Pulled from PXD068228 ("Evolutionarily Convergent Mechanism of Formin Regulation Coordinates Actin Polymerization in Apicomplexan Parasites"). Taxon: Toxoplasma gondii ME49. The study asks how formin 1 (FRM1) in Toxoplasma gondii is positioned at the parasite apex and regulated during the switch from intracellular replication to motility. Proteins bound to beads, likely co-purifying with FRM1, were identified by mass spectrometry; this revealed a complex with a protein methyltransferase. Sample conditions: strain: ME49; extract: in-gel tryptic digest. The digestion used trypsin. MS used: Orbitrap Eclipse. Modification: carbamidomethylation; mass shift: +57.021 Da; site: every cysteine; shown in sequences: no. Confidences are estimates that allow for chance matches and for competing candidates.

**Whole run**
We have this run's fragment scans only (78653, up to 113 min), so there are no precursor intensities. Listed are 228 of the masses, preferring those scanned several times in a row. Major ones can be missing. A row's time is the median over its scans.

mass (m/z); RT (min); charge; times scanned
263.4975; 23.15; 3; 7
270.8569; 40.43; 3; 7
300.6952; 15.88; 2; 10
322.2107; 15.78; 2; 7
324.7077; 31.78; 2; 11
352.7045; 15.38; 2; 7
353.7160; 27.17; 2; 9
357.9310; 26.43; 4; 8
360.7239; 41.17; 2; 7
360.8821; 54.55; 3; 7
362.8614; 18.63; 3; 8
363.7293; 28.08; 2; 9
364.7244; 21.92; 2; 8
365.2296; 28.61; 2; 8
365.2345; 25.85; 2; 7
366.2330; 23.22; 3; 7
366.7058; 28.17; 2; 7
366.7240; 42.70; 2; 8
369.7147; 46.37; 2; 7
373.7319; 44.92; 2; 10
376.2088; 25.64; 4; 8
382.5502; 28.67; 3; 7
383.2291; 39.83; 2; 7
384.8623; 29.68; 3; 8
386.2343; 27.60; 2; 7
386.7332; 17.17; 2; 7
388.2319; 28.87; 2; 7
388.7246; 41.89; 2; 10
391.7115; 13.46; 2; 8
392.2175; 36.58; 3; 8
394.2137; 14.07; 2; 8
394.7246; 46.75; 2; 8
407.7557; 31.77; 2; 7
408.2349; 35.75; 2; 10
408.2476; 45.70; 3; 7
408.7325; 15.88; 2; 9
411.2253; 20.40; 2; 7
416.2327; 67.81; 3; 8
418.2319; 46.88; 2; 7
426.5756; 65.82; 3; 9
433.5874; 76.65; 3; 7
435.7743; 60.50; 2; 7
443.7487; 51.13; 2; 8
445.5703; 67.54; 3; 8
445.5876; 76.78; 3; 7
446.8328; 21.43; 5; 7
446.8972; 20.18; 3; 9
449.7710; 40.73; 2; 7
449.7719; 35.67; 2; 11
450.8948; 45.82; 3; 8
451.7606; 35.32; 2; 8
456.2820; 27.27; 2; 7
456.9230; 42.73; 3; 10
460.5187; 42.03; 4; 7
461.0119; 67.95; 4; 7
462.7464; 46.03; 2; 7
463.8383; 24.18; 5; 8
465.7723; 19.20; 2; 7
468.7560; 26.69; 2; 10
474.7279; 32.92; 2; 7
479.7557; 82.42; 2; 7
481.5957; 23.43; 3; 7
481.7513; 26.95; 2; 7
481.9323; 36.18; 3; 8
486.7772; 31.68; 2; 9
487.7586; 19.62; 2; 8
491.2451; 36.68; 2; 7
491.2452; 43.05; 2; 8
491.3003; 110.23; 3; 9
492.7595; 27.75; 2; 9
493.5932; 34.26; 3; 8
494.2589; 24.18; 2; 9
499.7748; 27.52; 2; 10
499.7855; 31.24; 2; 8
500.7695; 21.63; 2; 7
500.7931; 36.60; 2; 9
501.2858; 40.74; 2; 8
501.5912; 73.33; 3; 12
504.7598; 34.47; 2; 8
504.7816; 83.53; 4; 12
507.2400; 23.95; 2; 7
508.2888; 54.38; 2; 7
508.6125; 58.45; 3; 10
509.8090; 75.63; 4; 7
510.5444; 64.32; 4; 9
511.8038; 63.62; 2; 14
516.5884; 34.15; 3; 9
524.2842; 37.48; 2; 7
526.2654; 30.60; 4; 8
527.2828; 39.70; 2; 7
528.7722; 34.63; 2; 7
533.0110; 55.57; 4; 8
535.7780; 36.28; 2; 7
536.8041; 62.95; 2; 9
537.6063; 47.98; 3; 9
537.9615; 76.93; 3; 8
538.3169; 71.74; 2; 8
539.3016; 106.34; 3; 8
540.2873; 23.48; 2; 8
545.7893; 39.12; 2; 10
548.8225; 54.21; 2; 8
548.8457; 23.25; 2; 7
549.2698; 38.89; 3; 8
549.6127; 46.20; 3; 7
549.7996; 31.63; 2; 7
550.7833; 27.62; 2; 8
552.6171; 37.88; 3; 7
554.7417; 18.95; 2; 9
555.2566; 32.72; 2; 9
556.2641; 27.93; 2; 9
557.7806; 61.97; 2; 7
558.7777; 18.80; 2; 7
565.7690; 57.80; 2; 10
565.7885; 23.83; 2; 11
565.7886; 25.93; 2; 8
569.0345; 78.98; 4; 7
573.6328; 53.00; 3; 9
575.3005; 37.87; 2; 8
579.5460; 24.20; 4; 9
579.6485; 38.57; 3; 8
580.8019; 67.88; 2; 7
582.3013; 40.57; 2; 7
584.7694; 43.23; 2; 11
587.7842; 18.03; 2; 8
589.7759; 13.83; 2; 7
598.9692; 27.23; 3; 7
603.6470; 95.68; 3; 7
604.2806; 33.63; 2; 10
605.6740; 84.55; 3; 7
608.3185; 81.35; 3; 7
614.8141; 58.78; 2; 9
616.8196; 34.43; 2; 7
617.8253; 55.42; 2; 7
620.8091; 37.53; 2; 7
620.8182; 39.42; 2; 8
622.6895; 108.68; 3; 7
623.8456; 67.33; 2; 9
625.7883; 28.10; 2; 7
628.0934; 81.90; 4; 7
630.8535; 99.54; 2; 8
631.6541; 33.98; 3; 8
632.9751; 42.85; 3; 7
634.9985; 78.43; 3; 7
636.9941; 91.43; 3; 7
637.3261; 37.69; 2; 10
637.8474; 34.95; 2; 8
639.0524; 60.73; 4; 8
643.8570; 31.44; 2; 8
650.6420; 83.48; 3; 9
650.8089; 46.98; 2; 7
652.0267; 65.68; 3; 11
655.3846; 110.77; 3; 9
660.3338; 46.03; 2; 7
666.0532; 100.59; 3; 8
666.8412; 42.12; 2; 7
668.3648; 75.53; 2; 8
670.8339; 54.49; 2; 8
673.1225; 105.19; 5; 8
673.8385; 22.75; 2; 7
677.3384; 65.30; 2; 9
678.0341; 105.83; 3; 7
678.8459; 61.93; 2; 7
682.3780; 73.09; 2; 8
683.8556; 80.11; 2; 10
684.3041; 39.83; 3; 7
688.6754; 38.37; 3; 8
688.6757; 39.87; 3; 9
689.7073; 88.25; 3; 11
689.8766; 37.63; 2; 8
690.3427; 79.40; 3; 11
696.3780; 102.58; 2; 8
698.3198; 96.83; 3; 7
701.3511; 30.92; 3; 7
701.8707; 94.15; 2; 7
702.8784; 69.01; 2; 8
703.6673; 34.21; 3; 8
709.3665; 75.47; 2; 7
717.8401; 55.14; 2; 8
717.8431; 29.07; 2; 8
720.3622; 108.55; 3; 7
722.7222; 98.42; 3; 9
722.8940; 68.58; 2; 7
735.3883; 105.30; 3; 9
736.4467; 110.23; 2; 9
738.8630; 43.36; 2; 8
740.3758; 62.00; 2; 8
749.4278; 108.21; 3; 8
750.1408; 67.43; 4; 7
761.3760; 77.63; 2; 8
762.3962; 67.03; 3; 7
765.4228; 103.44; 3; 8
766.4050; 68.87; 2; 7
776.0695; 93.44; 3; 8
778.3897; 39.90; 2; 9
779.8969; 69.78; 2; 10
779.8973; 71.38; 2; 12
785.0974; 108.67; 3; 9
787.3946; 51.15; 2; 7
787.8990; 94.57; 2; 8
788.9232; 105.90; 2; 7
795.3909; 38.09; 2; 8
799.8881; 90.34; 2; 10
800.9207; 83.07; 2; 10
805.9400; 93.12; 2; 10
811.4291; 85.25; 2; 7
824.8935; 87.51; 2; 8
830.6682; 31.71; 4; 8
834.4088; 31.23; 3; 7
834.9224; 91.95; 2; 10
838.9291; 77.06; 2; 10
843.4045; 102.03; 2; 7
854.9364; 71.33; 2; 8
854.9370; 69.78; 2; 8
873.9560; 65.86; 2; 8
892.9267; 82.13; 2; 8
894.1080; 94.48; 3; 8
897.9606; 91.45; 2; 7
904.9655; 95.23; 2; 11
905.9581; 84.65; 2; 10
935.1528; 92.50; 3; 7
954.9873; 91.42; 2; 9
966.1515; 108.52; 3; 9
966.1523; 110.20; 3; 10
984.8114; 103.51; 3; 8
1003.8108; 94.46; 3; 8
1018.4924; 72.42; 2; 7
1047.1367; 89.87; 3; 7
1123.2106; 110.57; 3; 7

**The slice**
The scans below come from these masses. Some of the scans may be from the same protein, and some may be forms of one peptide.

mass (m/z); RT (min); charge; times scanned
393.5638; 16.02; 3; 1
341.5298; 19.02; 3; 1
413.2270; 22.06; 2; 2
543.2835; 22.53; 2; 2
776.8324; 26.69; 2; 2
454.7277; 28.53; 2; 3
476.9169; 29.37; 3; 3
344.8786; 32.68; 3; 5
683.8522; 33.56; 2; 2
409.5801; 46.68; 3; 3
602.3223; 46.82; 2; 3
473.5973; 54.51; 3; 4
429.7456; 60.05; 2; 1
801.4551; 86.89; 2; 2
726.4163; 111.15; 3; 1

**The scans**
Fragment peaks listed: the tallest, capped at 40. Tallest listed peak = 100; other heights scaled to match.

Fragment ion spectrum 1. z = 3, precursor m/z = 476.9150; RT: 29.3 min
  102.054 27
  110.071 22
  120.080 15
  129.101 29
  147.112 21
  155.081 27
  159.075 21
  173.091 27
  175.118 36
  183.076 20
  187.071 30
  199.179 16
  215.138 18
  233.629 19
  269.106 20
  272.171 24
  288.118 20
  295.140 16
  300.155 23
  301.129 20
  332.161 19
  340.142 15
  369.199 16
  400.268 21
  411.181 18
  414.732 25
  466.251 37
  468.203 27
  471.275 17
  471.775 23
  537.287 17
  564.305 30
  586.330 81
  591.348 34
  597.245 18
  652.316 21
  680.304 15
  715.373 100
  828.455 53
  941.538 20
Annotated peaks: 102.054 is a1, 159.075 is int. TG, 173.091 is a2, 175.118 is y1, 183.076 is b2-18, 187.071 is int. GE, 272.171 is y2, 288.118 is int. TGE, 300.155 is int. GEL, 400.268 is y3, 414.732 is y7(2+), 471.275 is y8(2+), 564.305 is y10(2+), 586.330 is y5, 715.373 is y6, 828.455 is y7, 941.538 is y8
Proposed sequence: EATGELLEGEKPR (confidence 0.99)
Probable second peptide in the scan: YHYTVIDAPGHR (3+, m/z 476.91): 301.129 is b2, 369.199 is y3, 466.251 is y4, 537.287 is y5, 652.316 is y6

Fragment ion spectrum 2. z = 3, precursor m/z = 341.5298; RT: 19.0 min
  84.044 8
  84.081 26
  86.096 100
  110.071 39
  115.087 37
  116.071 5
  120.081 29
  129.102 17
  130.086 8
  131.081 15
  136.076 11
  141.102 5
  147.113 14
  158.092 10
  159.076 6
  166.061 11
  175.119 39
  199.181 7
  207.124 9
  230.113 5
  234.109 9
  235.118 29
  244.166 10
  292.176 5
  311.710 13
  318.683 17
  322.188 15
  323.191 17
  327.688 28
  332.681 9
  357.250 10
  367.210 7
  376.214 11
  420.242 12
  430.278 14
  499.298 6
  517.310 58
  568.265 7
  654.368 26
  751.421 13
Annotated peaks: 86.096 is imm L/I, 110.071 is imm H, 131.081 is int. SA-28, 158.092 is y1-17, 159.076 is int. SA, 175.119 is y1, 207.124 is int. PH-28, 230.113 is int. SAA, 235.118 is int. PH, 244.166 is a3, 318.683 is y6-18(2+), 327.688 is y6(2+), 367.210 is y7-18(2+), 376.214 is y7(2+), 430.278 is y4, 499.298 is y5-18, 517.310 is y5, 654.368 is y6, 751.421 is y7
Proposed sequence: LSAPHSAALR (confidence 0.99)

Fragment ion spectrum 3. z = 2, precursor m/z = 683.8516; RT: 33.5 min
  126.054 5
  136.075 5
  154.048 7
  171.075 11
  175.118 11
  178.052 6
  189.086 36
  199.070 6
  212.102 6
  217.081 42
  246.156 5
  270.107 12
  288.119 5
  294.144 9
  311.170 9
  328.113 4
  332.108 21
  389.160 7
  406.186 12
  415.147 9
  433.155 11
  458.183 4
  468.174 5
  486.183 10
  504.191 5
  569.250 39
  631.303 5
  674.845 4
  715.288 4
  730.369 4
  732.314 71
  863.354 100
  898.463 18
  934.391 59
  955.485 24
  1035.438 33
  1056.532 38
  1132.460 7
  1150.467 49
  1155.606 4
Annotated peaks: 175.118 is y1, 212.102 is b2, 294.144 is b3-17, 311.170 is b3, 631.303 is y5, 674.845 is prec-18(2+), 730.369 is y6, 898.463 is y8, 955.485 is y9, 1056.532 is y10, 1155.606 is y11
Proposed sequence: NPVTGPAVETPER (confidence 0.99)

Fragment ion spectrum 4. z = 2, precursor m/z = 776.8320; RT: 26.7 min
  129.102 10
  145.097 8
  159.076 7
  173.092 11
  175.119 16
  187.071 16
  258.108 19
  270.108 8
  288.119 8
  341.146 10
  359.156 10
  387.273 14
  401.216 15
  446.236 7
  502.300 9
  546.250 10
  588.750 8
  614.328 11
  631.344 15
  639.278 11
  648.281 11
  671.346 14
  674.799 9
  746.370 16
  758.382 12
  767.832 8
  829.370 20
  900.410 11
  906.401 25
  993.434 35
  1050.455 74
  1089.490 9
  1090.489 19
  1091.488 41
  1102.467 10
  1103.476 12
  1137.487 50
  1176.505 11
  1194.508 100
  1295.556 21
Annotated peaks: 145.097 is int. AT-28, 159.076 is a2, 173.092 is int. AT, 175.119 is y1, 187.071 is b2, 258.108 is b3, 270.108 is int. DAT-18, 288.119 is int. DAT, 341.146 is b4-18, 359.156 is b4, 387.273 is y3, 502.300 is y4, 588.750 is y11-18(2+), 631.344 is y5, 639.278 is y12-18(2+), 648.281 is y12(2+), 674.799 is y13-18(2+), 746.370 is y6, 767.832 is prec-18(2+), 906.401 is y7, 993.434 is y8, 1050.455 is y9, 1137.487 is y10, 1176.505 is y11-18, 1194.508 is y11, 1295.556 is y12
Proposed sequence: ADATGSGSCDEDIVR (confidence 0.99)

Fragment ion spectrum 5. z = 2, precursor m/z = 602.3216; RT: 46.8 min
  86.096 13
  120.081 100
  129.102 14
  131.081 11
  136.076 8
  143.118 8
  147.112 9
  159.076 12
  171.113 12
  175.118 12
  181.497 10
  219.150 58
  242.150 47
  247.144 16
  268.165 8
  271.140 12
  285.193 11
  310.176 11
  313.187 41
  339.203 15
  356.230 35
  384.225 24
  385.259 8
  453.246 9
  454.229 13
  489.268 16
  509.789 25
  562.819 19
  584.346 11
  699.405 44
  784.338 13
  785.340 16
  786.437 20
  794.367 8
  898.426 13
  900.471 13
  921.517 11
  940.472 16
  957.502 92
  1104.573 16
Annotated peaks: 86.096 is imm L/I, 120.081 is imm F, 129.102 is y1-18, 147.112 is y1, 219.150 is a2, 247.144 is b2, 454.229 is int. PINE, 489.268 is y4, 584.346 is y5-18, 699.405 is y6, 786.437 is y7, 940.472 is y9-17, 957.502 is y9, 1104.573 is y10
Proposed sequence: VFGNSPINEVK (confidence 0.99)

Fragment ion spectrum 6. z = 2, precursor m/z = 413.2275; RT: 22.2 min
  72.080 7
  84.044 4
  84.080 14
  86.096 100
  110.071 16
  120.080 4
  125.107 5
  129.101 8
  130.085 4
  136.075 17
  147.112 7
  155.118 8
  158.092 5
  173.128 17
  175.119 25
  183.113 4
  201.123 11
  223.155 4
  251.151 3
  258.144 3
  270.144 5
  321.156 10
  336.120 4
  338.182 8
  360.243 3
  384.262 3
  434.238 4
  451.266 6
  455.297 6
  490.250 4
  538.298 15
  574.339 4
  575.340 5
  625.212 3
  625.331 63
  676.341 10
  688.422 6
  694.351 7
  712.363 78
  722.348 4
Annotated peaks: 86.096 is imm L/I, 136.075 is imm Y, 158.092 is y1-17, 173.128 is a2, 175.119 is y1, 183.113 is b2-18, 201.123 is b2, 270.144 is b3-18, 321.156 is y2-17, 338.182 is y2, 434.238 is y3-17, 451.266 is y3, 538.298 is y4, 625.331 is y5, 694.351 is y6-18, 712.363 is y6
Proposed sequence: LSSSLYR (confidence 0.99)

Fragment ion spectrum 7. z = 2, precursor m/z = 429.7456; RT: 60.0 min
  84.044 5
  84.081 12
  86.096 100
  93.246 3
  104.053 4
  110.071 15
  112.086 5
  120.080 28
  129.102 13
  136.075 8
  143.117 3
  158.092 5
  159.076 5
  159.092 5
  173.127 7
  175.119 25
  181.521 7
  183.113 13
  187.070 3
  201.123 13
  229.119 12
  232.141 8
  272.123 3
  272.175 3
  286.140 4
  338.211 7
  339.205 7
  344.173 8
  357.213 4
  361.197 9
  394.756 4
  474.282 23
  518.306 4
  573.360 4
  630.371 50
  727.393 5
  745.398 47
Annotated peaks: 86.096 is imm L/I, 112.086 is imm R-17, 158.092 is y1-17, 159.092 is imm W, 175.119 is y1, 201.123 is a2, 229.119 is b2, 272.123 is int. DGV, 286.140 is b3, 344.173 is y2-17, 361.197 is y2, 474.282 is y3, 630.371 is y5, 727.393 is y6-18, 745.398 is y6
Proposed sequence: LDGVLWR (confidence 0.99)

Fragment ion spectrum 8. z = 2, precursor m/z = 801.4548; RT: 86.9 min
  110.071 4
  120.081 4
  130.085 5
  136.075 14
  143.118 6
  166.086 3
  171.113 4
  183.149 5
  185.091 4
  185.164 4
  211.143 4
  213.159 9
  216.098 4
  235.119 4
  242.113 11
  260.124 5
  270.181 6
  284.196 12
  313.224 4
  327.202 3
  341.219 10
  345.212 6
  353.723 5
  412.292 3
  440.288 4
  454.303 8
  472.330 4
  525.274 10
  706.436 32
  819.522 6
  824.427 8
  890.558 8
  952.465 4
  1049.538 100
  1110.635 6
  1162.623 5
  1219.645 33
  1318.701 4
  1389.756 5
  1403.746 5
Annotated peaks: 120.081 is imm F, 143.118 is int. AV-28, 171.113 is int. AV, 183.149 is int. LP-28, 185.164 is a2, 211.143 is int. LP, 213.159 is b2, 216.098 is int. QS, 270.181 is int. VGL, 284.196 is b3, 341.219 is int. LAVG, 412.292 is a5, 440.288 is b5, 525.274 is y10(2+), 824.427 is y8, 1049.538 is y10, 1162.623 is y11, 1219.645 is y12, 1318.701 is y13, 1389.756 is y14
Proposed sequence: VLAVGLPQSAASVFSR (confidence 0.90)

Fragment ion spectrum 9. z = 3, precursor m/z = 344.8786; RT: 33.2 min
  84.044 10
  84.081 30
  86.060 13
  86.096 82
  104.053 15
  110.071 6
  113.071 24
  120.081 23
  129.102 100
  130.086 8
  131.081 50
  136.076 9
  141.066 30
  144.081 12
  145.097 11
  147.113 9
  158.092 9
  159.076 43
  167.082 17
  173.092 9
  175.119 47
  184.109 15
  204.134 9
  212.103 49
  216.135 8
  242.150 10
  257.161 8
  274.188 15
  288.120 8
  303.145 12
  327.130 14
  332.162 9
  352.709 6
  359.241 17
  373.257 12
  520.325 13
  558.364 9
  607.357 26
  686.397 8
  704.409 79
Annotated peaks: 84.081 is imm K-17, 86.096 is imm L/I, 120.081 is imm F, 158.092 is y1-17, 175.119 is y1, 257.161 is y2-17, 274.188 is y2, 332.162 is int. PSF, 352.709 is y6(2+), 373.257 is y3, 520.325 is y4, 607.357 is y5, 686.397 is y6-18, 704.409 is y6
Proposed sequence: LSKPSFVVR (confidence 0.90)

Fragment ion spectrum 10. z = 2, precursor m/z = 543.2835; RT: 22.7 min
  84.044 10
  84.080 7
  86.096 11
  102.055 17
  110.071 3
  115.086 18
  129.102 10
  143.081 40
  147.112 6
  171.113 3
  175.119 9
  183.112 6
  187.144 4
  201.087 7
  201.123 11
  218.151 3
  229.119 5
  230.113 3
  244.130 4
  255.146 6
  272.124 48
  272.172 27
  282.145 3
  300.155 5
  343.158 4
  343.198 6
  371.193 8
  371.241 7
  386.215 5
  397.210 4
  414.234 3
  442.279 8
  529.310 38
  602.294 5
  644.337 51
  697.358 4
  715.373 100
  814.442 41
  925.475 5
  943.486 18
Annotated peaks: 84.044 is imm E-18, 102.055 is imm E, 115.086 is a2, 143.081 is b2, 171.113 is int. VA, 175.119 is y1, 201.087 is int. AE, 201.123 is int. EV-28, 229.119 is int. EV, 244.130 is a3, 255.146 is y2-17, 272.124 is b3, 272.172 is y2, 282.145 is int. AEV-18, 300.155 is int. AEV, 343.198 is a4, 371.193 is b4, 371.241 is y3, 442.279 is y4, 529.310 is y5, 644.337 is y6, 697.358 is y7-18, 715.373 is y7, 814.442 is y8, 925.475 is y9-18, 943.486 is y9
Proposed sequence: AAEVADSAVPR (confidence 0.99)

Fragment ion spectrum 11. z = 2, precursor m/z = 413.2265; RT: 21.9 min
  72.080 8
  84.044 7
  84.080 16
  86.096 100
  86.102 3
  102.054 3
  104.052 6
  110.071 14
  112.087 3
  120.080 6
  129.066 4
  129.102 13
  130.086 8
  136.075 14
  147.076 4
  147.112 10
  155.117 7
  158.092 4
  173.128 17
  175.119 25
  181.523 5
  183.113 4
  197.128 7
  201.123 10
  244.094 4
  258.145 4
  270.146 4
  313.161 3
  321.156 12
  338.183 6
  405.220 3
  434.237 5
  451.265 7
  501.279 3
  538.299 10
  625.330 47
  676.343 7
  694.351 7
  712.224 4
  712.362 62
Same precursor as scan 6 and at about the same time. Shared peaks include that scan's b2, y1, y2, y3, y4, y5 and y6.
Annotated peaks: 86.096 is imm L/I, 112.087 is imm R-17, 136.075 is imm Y, 158.092 is y1-17, 173.128 is a2, 175.119 is y1, 183.113 is b2-18, 201.123 is b2, 270.146 is b3-18, 321.156 is y2-17, 338.183 is y2, 434.237 is y3-17, 451.265 is y3, 538.299 is y4, 625.330 is y5, 694.351 is y6-18, 712.362 is y6
Proposed sequence: LSSSLYR (confidence 0.99)

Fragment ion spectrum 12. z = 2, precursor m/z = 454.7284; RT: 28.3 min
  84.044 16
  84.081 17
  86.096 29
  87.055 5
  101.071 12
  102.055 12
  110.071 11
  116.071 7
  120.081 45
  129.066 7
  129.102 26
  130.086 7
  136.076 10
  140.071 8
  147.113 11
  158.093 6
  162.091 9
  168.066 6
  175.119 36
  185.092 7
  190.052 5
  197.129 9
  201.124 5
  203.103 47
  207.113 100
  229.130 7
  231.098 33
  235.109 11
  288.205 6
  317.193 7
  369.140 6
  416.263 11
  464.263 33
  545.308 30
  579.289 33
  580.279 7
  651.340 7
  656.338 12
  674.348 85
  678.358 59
Annotated peaks: 84.044 is imm E-18, 102.055 is imm E, 120.081 is imm F, 158.093 is y1-17, 175.119 is y1, 203.103 is a2, 229.130 is y2-17, 231.098 is b2, 317.193 is y3, 464.263 is y4, 579.289 is y5, 678.358 is y6
Proposed sequence: TEVDFAAR (confidence 0.99)

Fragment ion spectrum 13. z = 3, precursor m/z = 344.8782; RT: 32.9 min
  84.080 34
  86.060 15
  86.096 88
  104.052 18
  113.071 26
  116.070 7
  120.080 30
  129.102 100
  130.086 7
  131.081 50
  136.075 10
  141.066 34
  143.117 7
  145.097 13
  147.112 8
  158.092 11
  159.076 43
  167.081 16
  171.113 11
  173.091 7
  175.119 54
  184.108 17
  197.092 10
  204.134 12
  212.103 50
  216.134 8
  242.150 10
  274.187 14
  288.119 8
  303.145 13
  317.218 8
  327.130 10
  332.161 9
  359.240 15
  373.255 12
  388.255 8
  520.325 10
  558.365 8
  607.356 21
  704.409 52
The same precursor as scan 9 and at about the same time. The peaks in common include that scan's y1, y2, y3, y4, y5 and y6.
Annotated peaks: 84.080 is imm K-17, 86.096 is imm L/I, 120.080 is imm F, 158.092 is y1-17, 175.119 is y1, 274.187 is y2, 332.161 is int. PSF, 373.255 is y3, 520.325 is y4, 607.356 is y5, 704.409 is y6
Proposed sequence: LSKPSFVVR (confidence 0.90)

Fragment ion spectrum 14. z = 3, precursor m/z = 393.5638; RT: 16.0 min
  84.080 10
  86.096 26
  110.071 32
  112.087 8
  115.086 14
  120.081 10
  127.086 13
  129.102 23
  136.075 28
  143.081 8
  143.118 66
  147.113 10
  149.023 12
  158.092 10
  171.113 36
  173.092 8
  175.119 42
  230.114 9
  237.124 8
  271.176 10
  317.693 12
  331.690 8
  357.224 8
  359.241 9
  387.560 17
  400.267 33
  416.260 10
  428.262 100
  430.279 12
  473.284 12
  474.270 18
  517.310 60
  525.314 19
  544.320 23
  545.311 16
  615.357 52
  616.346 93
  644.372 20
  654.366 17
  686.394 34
Against scan 2, the neutral mass is about 156.10 Da heavier. Recurring here: scan 2's y1, y4, y5 and y6.
Annotated peaks: 86.096 is imm L/I, 110.071 is imm H, 112.087 is imm R-17, 115.086 is int. AA-28, 127.086 is b2-17(2+), 143.081 is int. AA, 158.092 is y1-17, 175.119 is y1, 230.114 is int. SAA, 271.176 is y2-17, 331.690 is b6(2+), 357.224 is b3, 359.241 is y3, 387.560 is prec-18(3+), 400.267 is a4, 428.262 is b4, 430.279 is y4, 517.310 is y5, 525.314 is b5, 654.366 is y6
Proposed sequence: RLSAPHSAALR (confidence 0.99)

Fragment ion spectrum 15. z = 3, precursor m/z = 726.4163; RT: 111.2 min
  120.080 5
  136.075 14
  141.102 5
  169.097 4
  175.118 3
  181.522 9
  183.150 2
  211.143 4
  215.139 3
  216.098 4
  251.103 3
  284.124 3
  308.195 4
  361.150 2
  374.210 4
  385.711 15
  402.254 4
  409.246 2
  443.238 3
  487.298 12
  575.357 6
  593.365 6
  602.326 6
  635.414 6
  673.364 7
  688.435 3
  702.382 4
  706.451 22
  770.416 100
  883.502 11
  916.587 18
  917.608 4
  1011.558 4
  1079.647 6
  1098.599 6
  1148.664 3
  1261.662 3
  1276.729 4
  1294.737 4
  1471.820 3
Annotated peaks: 136.075 is imm Y, 141.102 is a2, 169.097 is b2, 175.118 is y1, 183.150 is int. PL-28, 211.143 is int. PL, 215.139 is int. LT, 216.098 is int. SQ, 251.103 is int. YS, 284.124 is int. PAD, 308.195 is int. PPL, 374.210 is y3, 385.711 is y7(2+), 409.246 is int. PPLT, 487.298 is y4, 575.357 is b6-18, 593.365 is b6, 602.326 is y5, 635.414 is int. PPLTIL, 673.364 is y6, 688.435 is b7-18, 702.382 is int. PIYSQL, 706.451 is b7, 770.416 is y7, 883.502 is y8, 916.587 is b9, 1011.558 is y9, 1079.647 is b10, 1098.599 is y10, 1148.664 is b11-18, 1261.662 is y11, 1276.729 is b12-18, 1294.737 is b12
Proposed sequence: APPLTILPIYSQLPADLQAR (confidence 0.99)

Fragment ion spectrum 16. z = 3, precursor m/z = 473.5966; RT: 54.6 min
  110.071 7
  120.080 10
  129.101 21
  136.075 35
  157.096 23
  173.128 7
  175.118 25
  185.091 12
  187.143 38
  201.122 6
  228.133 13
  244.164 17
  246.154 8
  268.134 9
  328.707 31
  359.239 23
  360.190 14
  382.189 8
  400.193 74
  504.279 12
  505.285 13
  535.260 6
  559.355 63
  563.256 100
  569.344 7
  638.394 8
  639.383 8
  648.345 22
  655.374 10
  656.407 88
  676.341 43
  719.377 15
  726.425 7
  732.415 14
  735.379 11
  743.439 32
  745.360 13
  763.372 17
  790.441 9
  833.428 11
Annotated peaks: 136.075 is imm Y, 157.096 is int. SP-28, 173.128 is int. IS-28, 175.118 is y1, 185.091 is int. SP, 201.122 is int. IS, 246.154 is y2, 328.707 is y6(2+), 359.239 is y3, 382.189 is b6(2+), 400.193 is b3, 535.260 is a4, 559.355 is y5, 563.256 is b4, 638.394 is y6-18, 639.383 is y6-17, 648.345 is a5, 656.407 is y6, 676.341 is b5, 735.379 is a6, 743.439 is y7, 745.360 is b6-18, 763.372 is b6
Proposed sequence: RQDYISPSLLAR (confidence 0.99)

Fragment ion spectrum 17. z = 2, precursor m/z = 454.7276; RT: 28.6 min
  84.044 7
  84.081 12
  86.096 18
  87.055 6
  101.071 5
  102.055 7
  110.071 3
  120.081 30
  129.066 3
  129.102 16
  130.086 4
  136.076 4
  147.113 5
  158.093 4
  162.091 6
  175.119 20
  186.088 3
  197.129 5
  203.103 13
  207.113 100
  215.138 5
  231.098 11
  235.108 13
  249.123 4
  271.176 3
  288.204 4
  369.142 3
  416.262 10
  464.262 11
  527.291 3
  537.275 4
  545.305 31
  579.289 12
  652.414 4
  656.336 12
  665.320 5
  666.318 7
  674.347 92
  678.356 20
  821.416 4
Annotated peaks: 84.044 is imm E-18, 86.096 is imm L/I, 101.071 is imm Q, 102.055 is imm E, 120.081 is imm F, 158.093 is y1-17, 175.119 is y1, 207.113 is a2, 235.108 is b2, 271.176 is y2-17, 288.204 is y2, 416.262 is y3, 527.291 is y4-18, 545.305 is y4, 656.336 is y5-18, 674.347 is y5, 821.416 is y6
Proposed sequence: SFEEQLR (confidence 0.90) or TEVDFAAR (confidence 0.05)
More than one sequence is compatible with the scan.

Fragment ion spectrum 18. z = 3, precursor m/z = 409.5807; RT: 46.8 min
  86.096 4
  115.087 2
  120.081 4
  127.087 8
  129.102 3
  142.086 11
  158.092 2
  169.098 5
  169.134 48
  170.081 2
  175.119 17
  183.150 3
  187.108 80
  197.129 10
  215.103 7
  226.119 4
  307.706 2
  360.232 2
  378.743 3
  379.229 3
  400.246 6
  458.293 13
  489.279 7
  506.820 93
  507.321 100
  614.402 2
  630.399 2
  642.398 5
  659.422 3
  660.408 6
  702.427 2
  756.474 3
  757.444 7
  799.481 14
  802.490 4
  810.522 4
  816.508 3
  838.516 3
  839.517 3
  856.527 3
Annotated peaks: no ion series assigned
Proposed sequence: unidentified

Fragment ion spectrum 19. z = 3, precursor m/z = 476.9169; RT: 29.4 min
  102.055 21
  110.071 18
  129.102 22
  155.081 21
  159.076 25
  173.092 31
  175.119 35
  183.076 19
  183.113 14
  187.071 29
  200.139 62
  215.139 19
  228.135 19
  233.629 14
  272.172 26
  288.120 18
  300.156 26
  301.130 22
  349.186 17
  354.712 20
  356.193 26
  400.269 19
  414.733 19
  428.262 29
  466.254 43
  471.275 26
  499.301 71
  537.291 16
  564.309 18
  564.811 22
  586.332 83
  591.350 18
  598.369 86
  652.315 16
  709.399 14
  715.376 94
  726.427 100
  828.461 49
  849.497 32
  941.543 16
Same precursor as scan 1 and at about the same time. The peaks in common include scan 1's y3, y5, y6, y7, y7(2+), y8, y8(2+) and y10(2+).
Annotated peaks: 102.055 is a1, 173.092 is a2, 175.119 is y1, 183.076 is b2-18, 272.172 is y2, 288.120 is int. TGE, 300.156 is int. GEL, 349.186 is y6-18(2+), 400.269 is y3, 414.733 is y7(2+), 471.275 is y8(2+), 564.309 is y10(2+), 564.811 is y10(2+) iso1, 586.332 is y5, 715.376 is y6, 828.461 is y7, 941.543 is y8
Proposed sequence: EATGELLEGEKPR (confidence 0.99)
Probable second peptide in the scan: NLQVAGPVR (2+, m/z 477.28): 228.135 is b2, 356.193 is b3, 428.262 is y4, 499.301 is y5, 598.369 is y6, 726.427 is y7

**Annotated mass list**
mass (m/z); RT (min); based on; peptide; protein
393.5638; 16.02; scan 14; RLSAPHSAALR; Uncharacterized protein (S8EYA3)
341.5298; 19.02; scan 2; LSAPHSAALR; Uncharacterized protein (S8EYA3)
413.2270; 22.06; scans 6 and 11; LSSSLYR; Uncharacterized protein (S8EYA3)
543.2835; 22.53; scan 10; AAEVADSAVPR; Uncharacterized protein (S8EYA3)
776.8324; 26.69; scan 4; ADATGSGSCDEDIVR; Uncharacterized protein (S8EYA3)
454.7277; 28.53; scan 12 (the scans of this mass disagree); TEVDFAAR; RNA helicase (A0A7J6K3Z7)
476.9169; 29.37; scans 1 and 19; EATGELLEGEKPR; Uncharacterized protein (S8EYA3)
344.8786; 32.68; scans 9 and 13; LSKPSFVVR; RNA recognition motif-containing protein (S8EZK4)
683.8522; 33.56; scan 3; NPVTGPAVETPER; Uncharacterized protein (S8EYA3)
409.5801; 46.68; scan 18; unknown; -
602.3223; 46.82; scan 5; VFGNSPINEVK; Uncharacterized protein (S8EYA3)
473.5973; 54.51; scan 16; RQDYISPSLLAR; Uncharacterized protein (S8EYA3)
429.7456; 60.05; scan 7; LDGVLWR; Uncharacterized protein (S8EYA3)
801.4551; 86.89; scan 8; VLAVGLPQSAASVFSR; Uncharacterized protein (S8EYA3)
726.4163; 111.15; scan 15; APPLTILPIYSQLPADLQAR; RNA helicase (A0A7J6K3Z7)

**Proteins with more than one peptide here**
- Scans 1, 2, 3, 4, 5, 6, 7, 8, 10, 11, 14, 16 and 19: 11 peptides of Uncharacterized protein (TGME49_270220, S8EYA3). These scans cover residues 63-85, 194-200, 245-262, 315-325, 897-912, 951-963, 1076-1088 and 1238-1252 of its 1296 residues.
- Scans 12 and 15: 2 peptides of RNA helicase (TGRH88_070160, A0A7J6K3Z7). These scans cover residues 314-321 and 828-847 of its 1280 residues.